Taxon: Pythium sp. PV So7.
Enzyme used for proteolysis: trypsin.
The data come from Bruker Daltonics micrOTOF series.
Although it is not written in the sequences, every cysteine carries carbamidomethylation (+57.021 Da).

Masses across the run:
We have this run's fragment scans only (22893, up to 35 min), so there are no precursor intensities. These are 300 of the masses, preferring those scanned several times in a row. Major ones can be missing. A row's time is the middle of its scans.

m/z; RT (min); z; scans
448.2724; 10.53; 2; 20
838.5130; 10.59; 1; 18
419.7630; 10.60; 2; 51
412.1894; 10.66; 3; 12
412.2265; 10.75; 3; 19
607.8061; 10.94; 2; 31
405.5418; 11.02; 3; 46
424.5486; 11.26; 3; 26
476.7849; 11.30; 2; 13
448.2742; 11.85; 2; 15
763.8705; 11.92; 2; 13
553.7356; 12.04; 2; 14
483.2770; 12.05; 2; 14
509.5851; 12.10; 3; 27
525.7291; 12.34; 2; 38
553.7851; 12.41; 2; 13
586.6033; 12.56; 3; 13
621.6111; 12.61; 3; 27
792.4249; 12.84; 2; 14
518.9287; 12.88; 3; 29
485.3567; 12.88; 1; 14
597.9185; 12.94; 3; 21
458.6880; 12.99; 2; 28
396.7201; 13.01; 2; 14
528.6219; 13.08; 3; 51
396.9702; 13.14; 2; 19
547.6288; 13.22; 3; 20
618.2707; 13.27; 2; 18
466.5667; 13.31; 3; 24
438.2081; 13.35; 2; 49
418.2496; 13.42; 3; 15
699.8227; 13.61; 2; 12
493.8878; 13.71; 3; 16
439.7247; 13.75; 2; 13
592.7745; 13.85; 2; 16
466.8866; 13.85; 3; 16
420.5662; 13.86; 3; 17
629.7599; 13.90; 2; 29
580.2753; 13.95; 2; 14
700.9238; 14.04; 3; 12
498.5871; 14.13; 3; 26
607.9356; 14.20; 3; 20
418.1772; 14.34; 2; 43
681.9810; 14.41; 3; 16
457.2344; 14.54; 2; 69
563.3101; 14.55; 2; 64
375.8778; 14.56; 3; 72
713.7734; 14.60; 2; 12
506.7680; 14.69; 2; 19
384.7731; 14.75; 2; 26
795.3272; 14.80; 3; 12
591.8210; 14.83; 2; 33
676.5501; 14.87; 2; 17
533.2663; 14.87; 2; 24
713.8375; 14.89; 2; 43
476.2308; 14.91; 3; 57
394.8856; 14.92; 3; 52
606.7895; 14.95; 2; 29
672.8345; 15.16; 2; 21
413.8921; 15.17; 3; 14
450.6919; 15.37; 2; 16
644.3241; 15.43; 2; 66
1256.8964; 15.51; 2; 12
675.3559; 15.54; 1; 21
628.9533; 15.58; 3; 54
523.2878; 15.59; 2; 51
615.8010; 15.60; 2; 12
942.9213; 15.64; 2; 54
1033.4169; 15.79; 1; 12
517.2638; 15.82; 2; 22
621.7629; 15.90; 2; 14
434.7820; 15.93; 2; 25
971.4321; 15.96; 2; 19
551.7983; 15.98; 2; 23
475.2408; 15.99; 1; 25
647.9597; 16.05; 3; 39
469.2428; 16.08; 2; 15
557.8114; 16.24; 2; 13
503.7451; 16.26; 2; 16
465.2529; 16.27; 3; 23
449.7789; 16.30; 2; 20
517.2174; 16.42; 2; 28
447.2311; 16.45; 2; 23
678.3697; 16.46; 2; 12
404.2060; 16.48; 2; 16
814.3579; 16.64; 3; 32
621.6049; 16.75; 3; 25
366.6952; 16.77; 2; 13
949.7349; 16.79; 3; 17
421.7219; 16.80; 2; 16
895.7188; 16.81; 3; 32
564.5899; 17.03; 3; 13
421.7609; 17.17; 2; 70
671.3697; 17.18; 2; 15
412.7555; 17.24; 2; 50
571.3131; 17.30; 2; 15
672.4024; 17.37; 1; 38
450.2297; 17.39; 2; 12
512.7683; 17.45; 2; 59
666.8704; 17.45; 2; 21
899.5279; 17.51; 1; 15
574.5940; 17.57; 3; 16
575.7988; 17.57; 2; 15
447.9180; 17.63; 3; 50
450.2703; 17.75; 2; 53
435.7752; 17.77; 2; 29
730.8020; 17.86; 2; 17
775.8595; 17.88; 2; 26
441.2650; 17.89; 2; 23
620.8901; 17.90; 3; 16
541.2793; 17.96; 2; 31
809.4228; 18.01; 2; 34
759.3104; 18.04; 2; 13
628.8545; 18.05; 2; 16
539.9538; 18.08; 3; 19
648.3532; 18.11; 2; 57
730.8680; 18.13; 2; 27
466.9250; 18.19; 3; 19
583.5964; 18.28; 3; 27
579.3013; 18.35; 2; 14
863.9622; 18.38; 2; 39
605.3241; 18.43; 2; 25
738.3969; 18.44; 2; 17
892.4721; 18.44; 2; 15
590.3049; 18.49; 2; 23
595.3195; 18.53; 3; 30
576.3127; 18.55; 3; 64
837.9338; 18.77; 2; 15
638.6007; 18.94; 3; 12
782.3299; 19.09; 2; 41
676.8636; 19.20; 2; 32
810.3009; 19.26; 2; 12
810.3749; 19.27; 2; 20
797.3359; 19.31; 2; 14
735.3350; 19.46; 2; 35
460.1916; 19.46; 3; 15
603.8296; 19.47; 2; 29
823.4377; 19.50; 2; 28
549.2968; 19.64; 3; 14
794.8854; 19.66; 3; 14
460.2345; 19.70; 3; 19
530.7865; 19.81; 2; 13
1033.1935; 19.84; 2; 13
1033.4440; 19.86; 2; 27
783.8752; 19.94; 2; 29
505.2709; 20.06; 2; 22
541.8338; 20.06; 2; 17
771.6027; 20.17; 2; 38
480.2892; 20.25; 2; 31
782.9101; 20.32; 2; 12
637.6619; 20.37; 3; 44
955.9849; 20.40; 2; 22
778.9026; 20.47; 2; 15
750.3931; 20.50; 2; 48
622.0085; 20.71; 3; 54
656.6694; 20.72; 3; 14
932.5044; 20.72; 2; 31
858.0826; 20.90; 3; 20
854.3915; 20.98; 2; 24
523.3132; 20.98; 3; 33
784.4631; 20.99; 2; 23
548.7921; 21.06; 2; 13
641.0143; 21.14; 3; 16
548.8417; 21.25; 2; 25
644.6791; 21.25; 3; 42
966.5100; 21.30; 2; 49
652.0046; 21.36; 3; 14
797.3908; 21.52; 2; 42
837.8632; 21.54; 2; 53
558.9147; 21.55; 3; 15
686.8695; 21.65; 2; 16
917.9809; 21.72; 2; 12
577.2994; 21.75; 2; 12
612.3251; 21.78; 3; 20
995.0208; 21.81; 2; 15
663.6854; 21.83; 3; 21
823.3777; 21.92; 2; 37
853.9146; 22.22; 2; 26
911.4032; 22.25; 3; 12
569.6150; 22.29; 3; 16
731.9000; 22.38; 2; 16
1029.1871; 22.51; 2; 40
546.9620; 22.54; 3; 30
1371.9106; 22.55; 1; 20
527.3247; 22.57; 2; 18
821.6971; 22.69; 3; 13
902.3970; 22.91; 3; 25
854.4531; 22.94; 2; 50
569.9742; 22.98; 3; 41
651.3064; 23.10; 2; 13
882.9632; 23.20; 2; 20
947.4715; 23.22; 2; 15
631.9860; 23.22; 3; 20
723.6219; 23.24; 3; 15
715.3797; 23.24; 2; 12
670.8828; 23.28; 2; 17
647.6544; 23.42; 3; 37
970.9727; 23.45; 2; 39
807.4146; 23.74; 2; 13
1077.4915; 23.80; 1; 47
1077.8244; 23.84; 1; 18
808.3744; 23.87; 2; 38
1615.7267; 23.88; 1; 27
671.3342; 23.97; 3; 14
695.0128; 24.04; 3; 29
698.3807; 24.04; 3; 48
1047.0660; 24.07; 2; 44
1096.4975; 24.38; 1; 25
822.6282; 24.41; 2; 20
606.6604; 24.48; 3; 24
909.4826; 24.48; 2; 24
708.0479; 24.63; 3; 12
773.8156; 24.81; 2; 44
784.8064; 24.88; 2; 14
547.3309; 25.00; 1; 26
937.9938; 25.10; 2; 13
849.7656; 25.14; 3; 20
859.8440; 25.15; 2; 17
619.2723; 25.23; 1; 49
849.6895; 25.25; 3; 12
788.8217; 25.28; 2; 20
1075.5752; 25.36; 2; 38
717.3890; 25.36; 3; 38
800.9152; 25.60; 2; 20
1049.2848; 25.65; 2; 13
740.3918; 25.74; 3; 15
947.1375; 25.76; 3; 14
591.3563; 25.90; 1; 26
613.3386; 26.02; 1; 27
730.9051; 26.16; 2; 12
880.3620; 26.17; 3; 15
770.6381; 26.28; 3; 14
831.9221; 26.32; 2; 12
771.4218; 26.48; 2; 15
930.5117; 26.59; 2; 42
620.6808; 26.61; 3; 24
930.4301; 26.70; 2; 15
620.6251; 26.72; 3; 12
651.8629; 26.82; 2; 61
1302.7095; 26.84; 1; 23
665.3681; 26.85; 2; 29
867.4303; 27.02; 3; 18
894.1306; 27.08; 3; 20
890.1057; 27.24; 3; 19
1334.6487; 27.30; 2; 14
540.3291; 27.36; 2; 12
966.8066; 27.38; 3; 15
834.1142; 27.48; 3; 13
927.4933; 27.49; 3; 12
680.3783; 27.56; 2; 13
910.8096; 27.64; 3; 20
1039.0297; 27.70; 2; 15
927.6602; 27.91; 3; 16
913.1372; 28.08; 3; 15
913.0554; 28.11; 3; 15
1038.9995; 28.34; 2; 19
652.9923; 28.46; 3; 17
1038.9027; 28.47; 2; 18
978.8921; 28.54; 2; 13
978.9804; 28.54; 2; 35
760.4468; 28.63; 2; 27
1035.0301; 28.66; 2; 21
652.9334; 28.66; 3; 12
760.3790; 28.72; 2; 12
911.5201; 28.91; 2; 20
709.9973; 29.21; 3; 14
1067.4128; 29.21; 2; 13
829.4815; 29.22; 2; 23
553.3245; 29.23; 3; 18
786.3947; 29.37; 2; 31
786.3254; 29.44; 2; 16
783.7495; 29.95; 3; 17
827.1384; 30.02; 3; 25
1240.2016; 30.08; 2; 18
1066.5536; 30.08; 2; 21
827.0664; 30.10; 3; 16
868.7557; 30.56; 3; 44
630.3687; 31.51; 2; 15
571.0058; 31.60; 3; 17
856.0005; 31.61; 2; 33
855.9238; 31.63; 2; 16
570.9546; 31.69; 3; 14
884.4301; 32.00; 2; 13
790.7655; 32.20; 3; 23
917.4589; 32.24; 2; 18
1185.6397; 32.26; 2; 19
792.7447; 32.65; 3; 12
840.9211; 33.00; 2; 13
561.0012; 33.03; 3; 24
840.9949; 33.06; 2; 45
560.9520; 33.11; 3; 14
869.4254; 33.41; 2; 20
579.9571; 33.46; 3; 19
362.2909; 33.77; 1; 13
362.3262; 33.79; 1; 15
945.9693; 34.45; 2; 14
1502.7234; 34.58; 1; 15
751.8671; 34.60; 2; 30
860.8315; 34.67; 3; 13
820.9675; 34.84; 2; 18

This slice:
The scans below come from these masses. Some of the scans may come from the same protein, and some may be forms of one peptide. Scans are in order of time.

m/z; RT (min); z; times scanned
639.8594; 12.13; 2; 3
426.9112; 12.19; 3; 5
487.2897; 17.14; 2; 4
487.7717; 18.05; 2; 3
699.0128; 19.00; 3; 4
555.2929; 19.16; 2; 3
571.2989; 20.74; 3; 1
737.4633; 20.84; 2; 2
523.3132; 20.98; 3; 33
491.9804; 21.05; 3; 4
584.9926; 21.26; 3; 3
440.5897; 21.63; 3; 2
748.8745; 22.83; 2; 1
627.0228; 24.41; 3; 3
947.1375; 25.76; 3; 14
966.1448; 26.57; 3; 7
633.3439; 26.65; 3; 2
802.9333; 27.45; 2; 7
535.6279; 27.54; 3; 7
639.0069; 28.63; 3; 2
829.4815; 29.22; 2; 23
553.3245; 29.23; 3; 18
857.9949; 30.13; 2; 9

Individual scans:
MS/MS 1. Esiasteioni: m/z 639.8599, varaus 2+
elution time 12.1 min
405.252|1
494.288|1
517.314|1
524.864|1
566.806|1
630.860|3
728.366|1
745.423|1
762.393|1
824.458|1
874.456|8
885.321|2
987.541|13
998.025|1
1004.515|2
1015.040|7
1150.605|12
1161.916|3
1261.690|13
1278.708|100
Sequence: KYIEEVNKQK, probability 99%
Protein: ACB domain-containing protein (P43SY_005440, A0AAD5M187, Pythium insidiosum)
Fragment assignments:
  405.252 b3
  517.314 y4
  566.806 b9^2+
  630.860 precursor-H2O^2+
  745.423 y6
  762.393 b6
  874.456 y7
  987.541 y8
  1150.605 y9
  1278.708 precursor

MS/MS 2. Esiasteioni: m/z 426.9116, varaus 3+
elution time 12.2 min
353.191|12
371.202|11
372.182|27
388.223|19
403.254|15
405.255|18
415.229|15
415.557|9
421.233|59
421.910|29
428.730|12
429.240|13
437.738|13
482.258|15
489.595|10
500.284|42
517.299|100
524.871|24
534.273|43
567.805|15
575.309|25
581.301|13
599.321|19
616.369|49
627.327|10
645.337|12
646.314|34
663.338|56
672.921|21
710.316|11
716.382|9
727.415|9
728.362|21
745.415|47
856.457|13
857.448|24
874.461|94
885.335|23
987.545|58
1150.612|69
The same neutral mass as scan 1, in a different charge state and at about the same time. Recurring here: that scan's b3, y6, y7, y8 and y9.
Sequence: KYIEEVNKQK, probability 99%
Protein: ACB domain-containing protein (P43SY_005440, A0AAD5M187, Pythium insidiosum)
Fragment assignments:
  371.202 NKQ internal
  388.223 b3-NH3
  405.255 b3
  421.233 precursor-NH3^3+
  428.730 y7-H2O^2+
  437.738 y7^2+
  500.284 y4-NH3
  517.299 y4
  616.369 y5
  645.337 b5-H2O
  646.314 b5-NH3
  663.338 b5
  727.415 y6-H2O
  745.415 y6
  856.457 y7-H2O
  857.448 y7-NH3
  874.461 y7
  987.545 y8
  1150.612 y9

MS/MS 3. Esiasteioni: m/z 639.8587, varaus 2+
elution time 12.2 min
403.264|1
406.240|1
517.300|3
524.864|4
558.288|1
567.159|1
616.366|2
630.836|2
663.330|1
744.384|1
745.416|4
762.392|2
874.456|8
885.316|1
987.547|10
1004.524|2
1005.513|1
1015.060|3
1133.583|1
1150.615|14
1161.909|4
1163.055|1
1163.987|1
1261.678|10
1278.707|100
Same precursor as scan 1 and at about the same time. Shared peaks include scan 1's b6, y6, y7, y8 and y9.
Sequence: KYIEEVNKQK, probability 99%
Protein: ACB domain-containing protein (P43SY_005440, A0AAD5M187, Pythium insidiosum)
Fragment assignments:
  403.264 y3
  517.300 y4
  558.288 b9-NH3^2+
  616.366 y5
  630.836 precursor-H2O^2+
  663.330 b5
  744.384 b6-H2O
  745.416 y6
  762.392 b6
  874.456 y7
  987.547 y8
  1004.524 b8
  1133.583 y9-NH3
  1150.615 y9

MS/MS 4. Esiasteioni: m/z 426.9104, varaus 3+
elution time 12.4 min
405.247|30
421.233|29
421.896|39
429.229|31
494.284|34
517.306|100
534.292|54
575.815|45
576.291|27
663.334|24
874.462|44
The same precursor as scan 2 and at about the same time. The peaks in common include that scan's b3, b5, y4 and y7.
Sequence: KYIEEVNKQK, probability 99%
Protein: ACB domain-containing protein (P43SY_005440, A0AAD5M187, Pythium insidiosum)
Fragment assignments:
  405.247 b3
  421.233 precursor-NH3^3+
  429.229 y7-NH3^2+
  494.284 y8^2+
  517.306 y4
  534.292 b4
  575.815 y9^2+
  663.334 b5
  874.462 y7

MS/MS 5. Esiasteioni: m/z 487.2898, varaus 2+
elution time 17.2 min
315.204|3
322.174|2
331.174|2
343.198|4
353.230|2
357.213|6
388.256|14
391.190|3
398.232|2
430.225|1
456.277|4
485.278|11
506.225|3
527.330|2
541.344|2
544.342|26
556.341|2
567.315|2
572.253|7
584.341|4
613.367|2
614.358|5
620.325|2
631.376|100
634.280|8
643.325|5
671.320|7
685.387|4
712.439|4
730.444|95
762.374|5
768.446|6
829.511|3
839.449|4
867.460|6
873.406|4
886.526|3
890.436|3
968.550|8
Sequence: SGVVSGVLQK, probability 99%
Protein: Apple domain-containing protein (P43SY_007663, A0AAD5Q839, Pythium insidiosum)
Fragment assignments:
  315.204 a4
  343.198 b4
  357.213 y7-NH3^2+
  388.256 y3
  430.225 b5
  544.342 y5
  613.367 y6-H2O
  614.358 y6-NH3
  631.376 y6
  712.439 y7-H2O
  730.444 y7
  829.511 y8
  886.526 y9

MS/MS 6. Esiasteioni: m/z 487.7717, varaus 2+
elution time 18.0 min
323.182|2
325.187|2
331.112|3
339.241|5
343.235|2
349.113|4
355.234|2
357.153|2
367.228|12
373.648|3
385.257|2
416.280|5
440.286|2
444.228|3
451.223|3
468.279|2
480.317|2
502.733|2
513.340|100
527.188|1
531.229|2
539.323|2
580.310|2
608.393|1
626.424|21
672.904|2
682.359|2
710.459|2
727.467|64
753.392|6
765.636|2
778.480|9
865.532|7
Sequence: SCTLPGVLK, probability 98%
Protein: ADP-ribosylglycohydrolase (P43SY_011551, A0AAD5L7R0, Pythium insidiosum)
Fragment assignments:
  331.112 b3-H2O
  349.113 b3
  355.234 y7-H2O^2+
  416.280 y4
  513.340 y5
  626.424 y6
  710.459 y7-NH3
  727.467 y7

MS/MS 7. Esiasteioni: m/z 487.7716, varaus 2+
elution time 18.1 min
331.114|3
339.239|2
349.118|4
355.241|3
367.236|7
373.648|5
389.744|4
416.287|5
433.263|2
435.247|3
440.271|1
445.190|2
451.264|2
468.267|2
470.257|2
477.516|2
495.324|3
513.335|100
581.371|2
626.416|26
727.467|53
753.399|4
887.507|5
The same precursor as scan 6 and at about the same time. The peaks in common include that scan's b3, y4, y5, y6 and y7.
Sequence: SCTLPGVLK, probability 99%
Protein: ADP-ribosylglycohydrolase (P43SY_011551, A0AAD5L7R0, Pythium insidiosum)
Fragment assignments:
  349.118 b3
  355.241 y7-H2O^2+
  416.287 y4
  435.247 y8-H2O^2+
  513.335 y5
  626.416 y6
  727.467 y7
  887.507 y8

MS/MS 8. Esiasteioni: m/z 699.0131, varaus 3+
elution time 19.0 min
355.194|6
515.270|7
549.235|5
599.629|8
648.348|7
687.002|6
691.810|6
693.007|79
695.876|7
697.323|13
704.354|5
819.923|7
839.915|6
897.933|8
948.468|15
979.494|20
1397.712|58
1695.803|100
Sequence: unidentified

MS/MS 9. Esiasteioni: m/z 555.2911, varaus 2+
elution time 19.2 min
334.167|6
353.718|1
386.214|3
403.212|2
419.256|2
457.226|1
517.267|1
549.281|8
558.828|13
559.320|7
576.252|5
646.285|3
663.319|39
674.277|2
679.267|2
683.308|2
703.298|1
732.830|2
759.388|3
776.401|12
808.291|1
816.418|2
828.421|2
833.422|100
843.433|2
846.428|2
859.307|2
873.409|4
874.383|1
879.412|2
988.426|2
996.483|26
Sequence: LYGINYNPR, probability 99%
Protein: glucan endo-1,3-beta-D-glucosidase (P43SY_008208, A0AAD5LZV6, Pythium insidiosum)
Fragment assignments:
  386.214 y3
  549.281 y4
  646.285 y5-NH3
  663.319 y5
  776.401 y6
  833.422 y7
  996.483 y8

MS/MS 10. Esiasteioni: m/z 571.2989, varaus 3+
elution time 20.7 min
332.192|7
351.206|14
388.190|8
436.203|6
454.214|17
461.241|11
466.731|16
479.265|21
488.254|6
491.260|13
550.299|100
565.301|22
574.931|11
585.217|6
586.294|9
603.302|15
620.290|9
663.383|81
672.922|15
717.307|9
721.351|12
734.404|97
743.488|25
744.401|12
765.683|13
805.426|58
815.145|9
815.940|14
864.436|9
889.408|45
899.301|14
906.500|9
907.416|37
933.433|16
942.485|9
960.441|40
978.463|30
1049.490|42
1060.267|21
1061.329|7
Sequence: SKQFEDATAAIAQFGK, probability 99%
Protein: ADP-ribosylglycohydrolase (P43SY_011551, A0AAD5L7R0, Pythium insidiosum)
Fragment assignments:
  332.192 y6^2+
  351.206 y3
  454.214 b8^2+
  479.265 y4
  491.260 b4
  550.299 y5
  565.301 precursor-H2O^3+
  663.383 y6
  717.307 b6-H2O
  889.408 b8-H2O
  906.500 y9
  907.416 b8
  960.441 b9-H2O
  978.463 b9
  1049.490 b10

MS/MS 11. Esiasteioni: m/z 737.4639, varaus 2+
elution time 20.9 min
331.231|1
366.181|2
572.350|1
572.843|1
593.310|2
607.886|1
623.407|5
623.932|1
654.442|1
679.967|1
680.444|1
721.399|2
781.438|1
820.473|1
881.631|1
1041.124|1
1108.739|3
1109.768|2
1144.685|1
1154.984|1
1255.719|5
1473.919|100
Sequence: DIHGGIKVPILIAK, probability 90%
Protein: ADP-ribosylglycohydrolase (P43SY_011551, A0AAD5L7R0, Pythium insidiosum)
Fragment assignments:
  331.231 y3
  366.181 b3
  572.350 b11^2+
  593.310 b6
  623.407 y12^2+
  721.399 b7
  820.473 b8
  881.631 y8
  1108.739 y11
  1473.919 precursor

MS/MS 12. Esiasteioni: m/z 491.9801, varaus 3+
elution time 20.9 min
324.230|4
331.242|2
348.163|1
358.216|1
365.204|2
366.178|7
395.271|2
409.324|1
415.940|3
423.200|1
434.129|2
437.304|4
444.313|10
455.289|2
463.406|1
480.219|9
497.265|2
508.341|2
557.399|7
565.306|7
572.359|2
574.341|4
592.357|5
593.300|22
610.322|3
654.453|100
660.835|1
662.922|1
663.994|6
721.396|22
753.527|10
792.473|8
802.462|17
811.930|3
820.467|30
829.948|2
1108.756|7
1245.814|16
Same neutral mass as scan 11, at another charge and at about the same time. Recurring here: that scan's b3, b6, b7, b8, b11^2+ and y11.
Sequence: DIHGGIKVPILIAK, probability 99%
Protein: ADP-ribosylglycohydrolase (P43SY_011551, A0AAD5L7R0, Pythium insidiosum)
Fragment assignments:
  324.230 PIL internal
  348.163 b3-H2O
  366.178 b3
  415.940 y12^3+
  423.200 b4
  444.313 y4
  480.219 b5
  557.399 y5
  565.306 a6
  572.359 b11^2+
  593.300 b6
  654.453 y6
  721.396 b7
  753.527 y7
  792.473 a8
  802.462 b8-H2O
  820.467 b8
  1108.756 y11
  1245.814 y12

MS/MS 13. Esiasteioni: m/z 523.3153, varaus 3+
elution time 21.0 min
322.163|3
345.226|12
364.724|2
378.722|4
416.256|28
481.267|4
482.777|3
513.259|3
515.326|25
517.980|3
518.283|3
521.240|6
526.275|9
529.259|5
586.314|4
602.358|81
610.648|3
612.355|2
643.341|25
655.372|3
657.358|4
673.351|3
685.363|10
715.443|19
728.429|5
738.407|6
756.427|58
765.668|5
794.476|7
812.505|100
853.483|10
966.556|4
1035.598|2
Sequence: no confident match

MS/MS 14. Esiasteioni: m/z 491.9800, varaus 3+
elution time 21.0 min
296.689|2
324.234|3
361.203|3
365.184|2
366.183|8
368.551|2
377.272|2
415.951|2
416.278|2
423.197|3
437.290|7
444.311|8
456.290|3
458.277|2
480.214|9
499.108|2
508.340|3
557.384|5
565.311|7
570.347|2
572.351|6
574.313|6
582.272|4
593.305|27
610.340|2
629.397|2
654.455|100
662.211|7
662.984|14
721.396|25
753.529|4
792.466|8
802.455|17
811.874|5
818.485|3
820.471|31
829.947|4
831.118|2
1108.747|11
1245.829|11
Same precursor as scan 12 and at about the same time. Shared peaks include that scan's b7, b8, b11^2+, y4, y6, y7, y11 and y12.
Sequence: DIHGGIKVPILIAK, probability 99%
Protein: ADP-ribosylglycohydrolase (P43SY_011551, A0AAD5L7R0, Pythium insidiosum)
Fragment assignments:
  361.203 b7^2+
  366.183 b3
  377.272 y7^2+
  423.197 b4
  444.311 y4
  480.214 b5
  565.311 a6
  572.351 b11^2+
  593.305 b6
  654.455 y6
  721.396 b7
  753.529 y7
  802.455 b8-H2O
  820.471 b8
  1108.747 y11
  1245.829 y12

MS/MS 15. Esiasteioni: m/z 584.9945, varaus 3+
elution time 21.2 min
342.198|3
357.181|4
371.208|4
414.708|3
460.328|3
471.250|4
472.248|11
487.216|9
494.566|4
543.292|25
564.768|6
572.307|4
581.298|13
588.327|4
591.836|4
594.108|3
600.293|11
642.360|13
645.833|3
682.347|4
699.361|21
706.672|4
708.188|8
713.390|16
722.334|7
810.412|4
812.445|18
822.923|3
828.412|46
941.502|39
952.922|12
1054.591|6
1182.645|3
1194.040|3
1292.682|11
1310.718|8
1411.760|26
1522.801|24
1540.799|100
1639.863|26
Sequence: unidentified

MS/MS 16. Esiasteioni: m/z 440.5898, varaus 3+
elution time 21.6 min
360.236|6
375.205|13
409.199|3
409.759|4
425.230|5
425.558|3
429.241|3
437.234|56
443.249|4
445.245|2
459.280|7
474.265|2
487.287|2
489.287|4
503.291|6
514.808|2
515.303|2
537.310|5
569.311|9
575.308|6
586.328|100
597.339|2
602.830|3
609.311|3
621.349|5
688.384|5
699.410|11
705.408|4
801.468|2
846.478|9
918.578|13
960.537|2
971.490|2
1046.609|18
Sequence: FVLNFIPEGKR, probability 99%
Protein: Uncharacterized protein (P43SY_004859, A0AAD5M7C3, Pythium insidiosum)
Fragment assignments:
  360.236 y3
  375.205 LNF internal
  474.265 b4
  489.287 y4
  537.310 y9^2+
  569.311 y5-NH3
  586.328 y5
  621.349 b5
  699.410 y6
  846.478 y7
  960.537 b8

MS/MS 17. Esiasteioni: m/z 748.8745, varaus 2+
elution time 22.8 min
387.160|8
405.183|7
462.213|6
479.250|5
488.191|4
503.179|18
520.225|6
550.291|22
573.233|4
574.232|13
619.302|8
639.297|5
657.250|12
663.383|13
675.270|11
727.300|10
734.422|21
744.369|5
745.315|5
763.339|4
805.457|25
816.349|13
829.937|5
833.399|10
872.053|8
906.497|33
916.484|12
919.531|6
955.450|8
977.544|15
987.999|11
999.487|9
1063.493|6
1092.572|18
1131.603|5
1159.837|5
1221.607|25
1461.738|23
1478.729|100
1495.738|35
Relative to scan 10, this peptide measures about 215.14 Da lighter. Shared peaks include that scan's y5, y6 and y9. Shifted by that mass: that scan's b9 to 763.339 (b7 here).
Sequence: QFEDATAAIAQFGK, probability 99%
Protein: ADP-ribosylglycohydrolase (P43SY_011551, A0AAD5L7R0, Pythium insidiosum)
Fragment assignments:
  387.160 b3-H2O
  405.183 b3
  503.179 b4-NH3
  550.291 y5
  573.233 b5-H2O
  663.383 y6
  675.270 b6-NH3
  734.422 y7
  745.315 b7-H2O
  763.339 b7
  805.457 y8
  816.349 b8-H2O
  906.497 y9
  977.544 y10
  1092.572 y11
  1221.607 y12

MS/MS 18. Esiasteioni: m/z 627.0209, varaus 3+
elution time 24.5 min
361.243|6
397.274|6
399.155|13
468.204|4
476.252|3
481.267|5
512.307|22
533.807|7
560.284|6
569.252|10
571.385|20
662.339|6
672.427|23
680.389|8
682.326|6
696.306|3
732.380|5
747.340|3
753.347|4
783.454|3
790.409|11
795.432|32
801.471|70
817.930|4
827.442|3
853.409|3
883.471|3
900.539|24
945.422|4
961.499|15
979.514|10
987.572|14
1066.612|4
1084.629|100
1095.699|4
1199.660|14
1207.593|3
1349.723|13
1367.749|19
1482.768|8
Sequence: ILAVDPADPSVETPITIK, probability 99%
Protein: Glycoside hydrolase family 5 domain-containing protein (P43SY_007105, A0AAD5L964, Pythium insidiosum)
Fragment assignments:
  361.243 y3
  397.274 b4
  512.307 b5
  533.807 y10-H2O^2+
  571.385 y5
  672.427 y6
  680.389 b7
  783.454 y7-H2O
  795.432 b8
  801.471 y7
  817.930 y16-H2O^2+
  883.471 y17^2+
  900.539 y8
  961.499 b10-H2O
  979.514 b10
  987.572 y9
  1066.612 y10-H2O
  1084.629 y10
  1199.660 y11
  1349.723 y13-H2O
  1367.749 y13
  1482.768 y14

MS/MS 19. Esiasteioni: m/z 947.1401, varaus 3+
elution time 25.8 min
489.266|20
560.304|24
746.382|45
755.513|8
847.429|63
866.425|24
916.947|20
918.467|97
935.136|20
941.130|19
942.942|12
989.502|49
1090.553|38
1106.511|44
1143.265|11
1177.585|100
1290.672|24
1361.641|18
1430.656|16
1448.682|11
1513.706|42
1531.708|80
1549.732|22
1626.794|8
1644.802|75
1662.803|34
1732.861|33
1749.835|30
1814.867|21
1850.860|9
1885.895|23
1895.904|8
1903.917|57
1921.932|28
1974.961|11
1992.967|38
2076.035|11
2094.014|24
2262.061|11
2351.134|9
Sequence: VLSDWDKDFPGTSTISTAATWADQVK, probability 90%
Protein: S1/P1 nuclease (P43SY_002586, A0AAD5LTQ2, Pythium insidiosum)
Fragment assignments:
  489.266 y4
  560.304 y5
  746.382 y6
  847.429 y7
  866.425 b16-H2O^2+
  916.947 b17-H2O^2+
  918.467 y8
  941.130 precursor-H2O^3+
  989.502 y9
  1090.553 y10
  1106.511 b9
  1177.585 y11
  1290.672 y12
  1361.641 b12
  1430.656 b13-H2O
  1448.682 b13
  1531.708 b14-H2O
  1549.732 b14
  1644.802 b15-H2O
  1662.803 b15
  1749.835 b16
  1850.860 b17
  1903.917 b18-H2O
  1921.932 b18
  1974.961 b19-H2O
  1992.967 b19
  2094.014 b20
  2262.061 b21-H2O
  2351.134 b22

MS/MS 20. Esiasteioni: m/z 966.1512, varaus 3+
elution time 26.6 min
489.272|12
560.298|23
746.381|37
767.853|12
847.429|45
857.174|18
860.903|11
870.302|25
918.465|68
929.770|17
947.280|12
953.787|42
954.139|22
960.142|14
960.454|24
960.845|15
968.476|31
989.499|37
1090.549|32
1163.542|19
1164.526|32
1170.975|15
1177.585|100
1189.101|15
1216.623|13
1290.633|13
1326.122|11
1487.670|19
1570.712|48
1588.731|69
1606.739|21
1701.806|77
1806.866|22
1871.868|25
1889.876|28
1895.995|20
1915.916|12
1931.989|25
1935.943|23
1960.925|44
Sequence: unknown

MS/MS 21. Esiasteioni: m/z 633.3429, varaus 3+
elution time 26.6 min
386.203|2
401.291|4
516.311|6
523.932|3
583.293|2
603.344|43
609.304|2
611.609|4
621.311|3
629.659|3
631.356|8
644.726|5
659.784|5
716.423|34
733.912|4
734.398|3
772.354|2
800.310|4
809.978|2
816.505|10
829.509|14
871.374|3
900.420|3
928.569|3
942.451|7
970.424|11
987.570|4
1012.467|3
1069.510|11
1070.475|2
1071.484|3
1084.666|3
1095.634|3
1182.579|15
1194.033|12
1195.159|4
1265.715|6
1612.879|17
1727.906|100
Sequence: GIDFDEHGVVLISDIIR, probability 99%
Protein: Glycerol-3-phosphate dehydrogenase [NAD(+)] (P43SY_000429, A0AAD5M1Q8, Pythium insidiosum)
Fragment assignments:
  401.291 y3
  516.311 y4
  603.344 y5
  716.423 y6
  829.509 y7
  871.374 b8
  928.569 y8
  970.424 b9
  1069.510 b10
  1084.666 y10
  1182.579 b11
  1612.879 y14
  1727.906 y15

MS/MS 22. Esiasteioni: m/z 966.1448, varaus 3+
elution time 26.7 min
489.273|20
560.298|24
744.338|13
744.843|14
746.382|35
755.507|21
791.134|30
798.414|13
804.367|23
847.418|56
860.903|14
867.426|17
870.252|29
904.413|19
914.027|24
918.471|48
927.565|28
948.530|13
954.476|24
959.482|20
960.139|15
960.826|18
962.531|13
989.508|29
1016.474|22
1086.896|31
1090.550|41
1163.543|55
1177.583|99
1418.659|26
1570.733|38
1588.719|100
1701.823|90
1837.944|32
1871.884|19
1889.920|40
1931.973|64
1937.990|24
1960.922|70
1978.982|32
Sequence: no confident match

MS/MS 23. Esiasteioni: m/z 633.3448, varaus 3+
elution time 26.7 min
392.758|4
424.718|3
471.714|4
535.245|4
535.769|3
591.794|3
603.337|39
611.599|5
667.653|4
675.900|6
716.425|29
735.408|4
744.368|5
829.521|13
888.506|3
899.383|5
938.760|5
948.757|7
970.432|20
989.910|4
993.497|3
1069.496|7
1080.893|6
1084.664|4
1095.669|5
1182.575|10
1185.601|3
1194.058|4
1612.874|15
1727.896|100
Same precursor as scan 21 and at about the same time. Recurring here: scan 21's b10, b11, y5, y6, y7, y10, y14 and y15.
Sequence: GIDFDEHGVVLISDIIR, probability 99%
Protein: Glycerol-3-phosphate dehydrogenase [NAD(+)] (P43SY_000429, A0AAD5M1Q8, Pythium insidiosum)
Fragment assignments:
  535.245 b10^2+
  591.794 b11^2+
  603.337 y5
  675.900 y12^2+
  716.425 y6
  829.521 y7
  970.432 b9
  1069.496 b10
  1084.664 y10
  1182.575 b11
  1612.874 y14
  1727.896 y15

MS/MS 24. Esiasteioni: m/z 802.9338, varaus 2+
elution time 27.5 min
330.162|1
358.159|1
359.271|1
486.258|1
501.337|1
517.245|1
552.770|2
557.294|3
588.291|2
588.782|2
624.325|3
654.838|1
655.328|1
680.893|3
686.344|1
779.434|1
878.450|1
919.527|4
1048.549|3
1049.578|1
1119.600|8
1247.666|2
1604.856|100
Sequence: (+42.01)-SDLKAEFEAAAALVK, probability 99%
Protein: ACB domain-containing protein (P43SY_005440, A0AAD5M187, Pythium insidiosum)
Fragment assignments:
  330.162 a3
  358.159 b3
  359.271 y3
  486.258 b4
  501.337 y5
  517.245 b9^2+
  552.770 b10^2+
  557.294 b5
  588.291 b11^2+
  680.893 y13^2+
  686.344 b6
  919.527 y9
  1048.549 y10
  1119.600 y11
  1604.856 precursor

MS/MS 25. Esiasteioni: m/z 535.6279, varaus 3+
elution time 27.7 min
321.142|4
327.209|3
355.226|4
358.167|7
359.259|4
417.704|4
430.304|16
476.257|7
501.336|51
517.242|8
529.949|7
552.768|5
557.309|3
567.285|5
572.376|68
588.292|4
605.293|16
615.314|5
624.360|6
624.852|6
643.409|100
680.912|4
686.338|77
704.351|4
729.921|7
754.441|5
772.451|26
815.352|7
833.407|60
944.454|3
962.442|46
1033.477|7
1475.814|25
The same neutral mass as scan 24, in a different charge state and at about the same time. The peaks in common include scan 24's b3, b6, b9^2+, b10^2+, b11^2+ and y5.
Sequence: (+42.01)-SDLKAEFEAAAALVK, probability 99%
Protein: ACB domain-containing protein (P43SY_005440, A0AAD5M187, Pythium insidiosum)
Fragment assignments:
  358.167 b3
  359.259 y3
  430.304 y4
  501.336 y5
  517.242 b9^2+
  529.949 precursor-NH3^3+
  552.768 b10^2+
  572.376 y6
  588.292 b11^2+
  624.360 y12^2+
  643.409 y7
  686.338 b6
  754.441 y8-H2O
  772.451 y8
  833.407 b7
  944.454 b8-H2O
  962.442 b8
  1033.477 b9
  1475.814 y14

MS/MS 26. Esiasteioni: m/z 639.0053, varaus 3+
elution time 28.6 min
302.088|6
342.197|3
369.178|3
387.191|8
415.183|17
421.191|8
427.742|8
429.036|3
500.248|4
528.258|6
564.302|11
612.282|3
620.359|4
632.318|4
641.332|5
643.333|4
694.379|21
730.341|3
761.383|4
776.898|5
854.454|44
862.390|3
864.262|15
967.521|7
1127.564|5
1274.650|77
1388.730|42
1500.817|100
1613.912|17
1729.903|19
Sequence: DADILIFCLPHQFLGR, probability 90%
Protein: Glycerol-3-phosphate dehydrogenase [NAD(+)] (P43SY_000429, A0AAD5M1Q8, Pythium insidiosum)
Fragment assignments:
  387.191 a4
  415.183 b4
  421.191 IFC internal
  427.742 y7^2+
  528.258 b5
  564.302 y9^2+
  620.359 y5
  694.379 y11^2+
  776.898 b13-H2O^2+
  854.454 y7
  1127.564 y9
  1274.650 y10
  1500.817 y12
  1613.912 y13

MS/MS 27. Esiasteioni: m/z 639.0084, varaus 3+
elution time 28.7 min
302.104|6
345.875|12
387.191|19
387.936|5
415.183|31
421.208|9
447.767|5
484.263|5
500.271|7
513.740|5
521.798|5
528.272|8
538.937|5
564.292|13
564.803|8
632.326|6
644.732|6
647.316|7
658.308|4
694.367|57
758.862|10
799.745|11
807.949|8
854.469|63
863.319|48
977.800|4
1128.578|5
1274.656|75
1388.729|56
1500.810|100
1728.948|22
The same precursor as scan 26 and at about the same time. The peaks in common include that scan's b4, y7, y9^2+, y10, y11^2+ and y12.
Sequence: DADILIFCLPHQFLGR, probability 90%
Protein: Glycerol-3-phosphate dehydrogenase [NAD(+)] (P43SY_000429, A0AAD5M1Q8, Pythium insidiosum)
Fragment assignments:
  302.104 b3
  387.191 a4
  415.183 b4
  500.271 a5
  528.272 b5
  564.292 y9^2+
  694.367 y11^2+
  854.469 y7
  1274.656 y10
  1500.810 y12
  1728.948 y14

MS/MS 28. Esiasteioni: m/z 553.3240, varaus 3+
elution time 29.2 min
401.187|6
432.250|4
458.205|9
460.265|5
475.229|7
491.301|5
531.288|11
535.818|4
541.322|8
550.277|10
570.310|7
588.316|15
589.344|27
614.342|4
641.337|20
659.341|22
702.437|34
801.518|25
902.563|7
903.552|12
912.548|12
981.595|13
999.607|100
Sequence: QAFAGLAPTVLESLLK, probability 90%
Protein: S1/P1 nuclease (P43SY_002586, A0AAD5LTQ2, Pythium insidiosum)
Fragment assignments:
  401.187 b4-NH3
  458.205 b5-NH3
  475.229 b5
  491.301 y9-H2O^2+
  535.818 y10^2+
  570.310 b6-H2O
  588.316 b6
  589.344 y5
  641.337 b7-H2O
  659.341 b7
  702.437 y6
  801.518 y7
  902.563 y8
  981.595 y9-H2O
  999.607 y9

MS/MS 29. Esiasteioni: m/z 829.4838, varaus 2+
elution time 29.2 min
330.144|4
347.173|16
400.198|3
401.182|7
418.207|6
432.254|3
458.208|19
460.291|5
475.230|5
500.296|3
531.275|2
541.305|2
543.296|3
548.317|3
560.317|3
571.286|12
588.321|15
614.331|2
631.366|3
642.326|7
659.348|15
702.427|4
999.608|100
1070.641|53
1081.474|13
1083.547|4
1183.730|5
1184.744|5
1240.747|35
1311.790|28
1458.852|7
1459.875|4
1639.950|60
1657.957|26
The same neutral mass as scan 28, at another charge and at about the same time. Recurring here: that scan's b5, b6, b7 and y9.
Sequence: QAFAGLAPTVLESLLK, probability 90%
Protein: S1/P1 nuclease (P43SY_002586, A0AAD5LTQ2, Pythium insidiosum)
Fragment assignments:
  330.144 b3-NH3
  347.173 b3
  400.198 b4-H2O
  401.182 b4-NH3
  418.207 b4
  458.208 b5-NH3
  475.230 b5
  560.317 a6
  571.286 b6-NH3
  588.321 b6
  642.326 b7-NH3
  659.348 b7
  999.608 y9
  1070.641 y10
  1183.730 y11
  1240.747 y12
  1311.790 y13
  1458.852 y14
  1657.957 precursor

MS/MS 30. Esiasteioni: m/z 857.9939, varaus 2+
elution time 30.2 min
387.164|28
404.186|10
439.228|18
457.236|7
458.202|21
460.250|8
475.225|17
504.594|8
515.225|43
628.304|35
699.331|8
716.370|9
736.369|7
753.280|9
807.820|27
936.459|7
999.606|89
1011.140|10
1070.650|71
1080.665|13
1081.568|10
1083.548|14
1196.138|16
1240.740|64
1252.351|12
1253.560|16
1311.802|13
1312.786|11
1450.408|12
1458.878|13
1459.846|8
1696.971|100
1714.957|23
Sequence: unidentified

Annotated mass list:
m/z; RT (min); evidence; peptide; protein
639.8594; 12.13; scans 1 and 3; KYIEEVNKQK; ACB domain-containing protein (A0AAD5M187)
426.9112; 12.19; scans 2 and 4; KYIEEVNKQK; ACB domain-containing protein (A0AAD5M187)
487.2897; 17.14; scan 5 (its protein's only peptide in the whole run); SGVVSGVLQK; Apple domain-containing protein (A0AAD5Q839) (rests on one peptide)
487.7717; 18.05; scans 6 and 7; SCTLPGVLK; ADP-ribosylglycohydrolase (A0AAD5L7R0)
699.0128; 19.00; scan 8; not assigned; -
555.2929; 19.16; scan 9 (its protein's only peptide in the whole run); LYGINYNPR; glucan endo-1,3-beta-D-glucosidase (A0AAD5LZV6) (rests on one peptide)
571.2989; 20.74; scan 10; SKQFEDATAAIAQFGK; ADP-ribosylglycohydrolase (A0AAD5L7R0)
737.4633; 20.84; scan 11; DIHGGIKVPILIAK; ADP-ribosylglycohydrolase (A0AAD5L7R0)
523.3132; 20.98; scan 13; not assigned; -
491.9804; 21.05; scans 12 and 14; DIHGGIKVPILIAK; ADP-ribosylglycohydrolase (A0AAD5L7R0)
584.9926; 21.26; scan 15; not assigned; -
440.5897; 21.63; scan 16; FVLNFIPEGKR; Uncharacterized protein (A0AAD5M7C3)
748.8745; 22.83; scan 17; QFEDATAAIAQFGK; ADP-ribosylglycohydrolase (A0AAD5L7R0)
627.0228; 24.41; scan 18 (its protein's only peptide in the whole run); ILAVDPADPSVETPITIK; Glycoside hydrolase family 5 domain-containing protein (A0AAD5L964) (rests on one peptide)
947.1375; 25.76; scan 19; VLSDWDKDFPGTSTISTAATWADQVK; S1/P1 nuclease (A0AAD5LTQ2)
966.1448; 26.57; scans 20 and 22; not assigned; -
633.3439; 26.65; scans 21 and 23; GIDFDEHGVVLISDIIR; Glycerol-3-phosphate dehydrogenase [NAD(+)] (A0AAD5M1Q8)
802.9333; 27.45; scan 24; (+42.01)-SDLKAEFEAAAALVK; ACB domain-containing protein (A0AAD5M187)
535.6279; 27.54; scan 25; (+42.01)-SDLKAEFEAAAALVK; ACB domain-containing protein (A0AAD5M187)
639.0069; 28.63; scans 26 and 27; DADILIFCLPHQFLGR; Glycerol-3-phosphate dehydrogenase [NAD(+)] (A0AAD5M1Q8)
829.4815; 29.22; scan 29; QAFAGLAPTVLESLLK; S1/P1 nuclease (A0AAD5LTQ2)
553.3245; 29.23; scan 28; QAFAGLAPTVLESLLK; S1/P1 nuclease (A0AAD5LTQ2)
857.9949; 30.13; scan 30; not assigned; -

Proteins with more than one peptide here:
- Scans 1, 2, 3, 4, 24 and 25: 2 peptides of ACB domain-containing protein (P43SY_005440, A0AAD5M187, Pythium insidiosum). These scans cover residues 2-16 and 75-84 of its 88 residues.
- Scans 6, 7, 10, 11, 12, 14 and 17: 4 peptides of ADP-ribosylglycohydrolase (P43SY_011551, A0AAD5L7R0, Pythium insidiosum). These scans cover residues 128-141 and 216-240 of its 312 residues.
- Scans 19, 28 and 29: 2 peptides of S1/P1 nuclease (P43SY_002586, A0AAD5LTQ2, Pythium insidiosum). These scans cover residues 51-76 and 122-137 of its 336 residues.
- Scans 21, 23, 26 and 27: 2 peptides of Glycerol-3-phosphate dehydrogenase [NAD(+)] (P43SY_000429, A0AAD5M1Q8, Pythium insidiosum). These scans cover residues 85-100 and 122-138 of its 343 residues.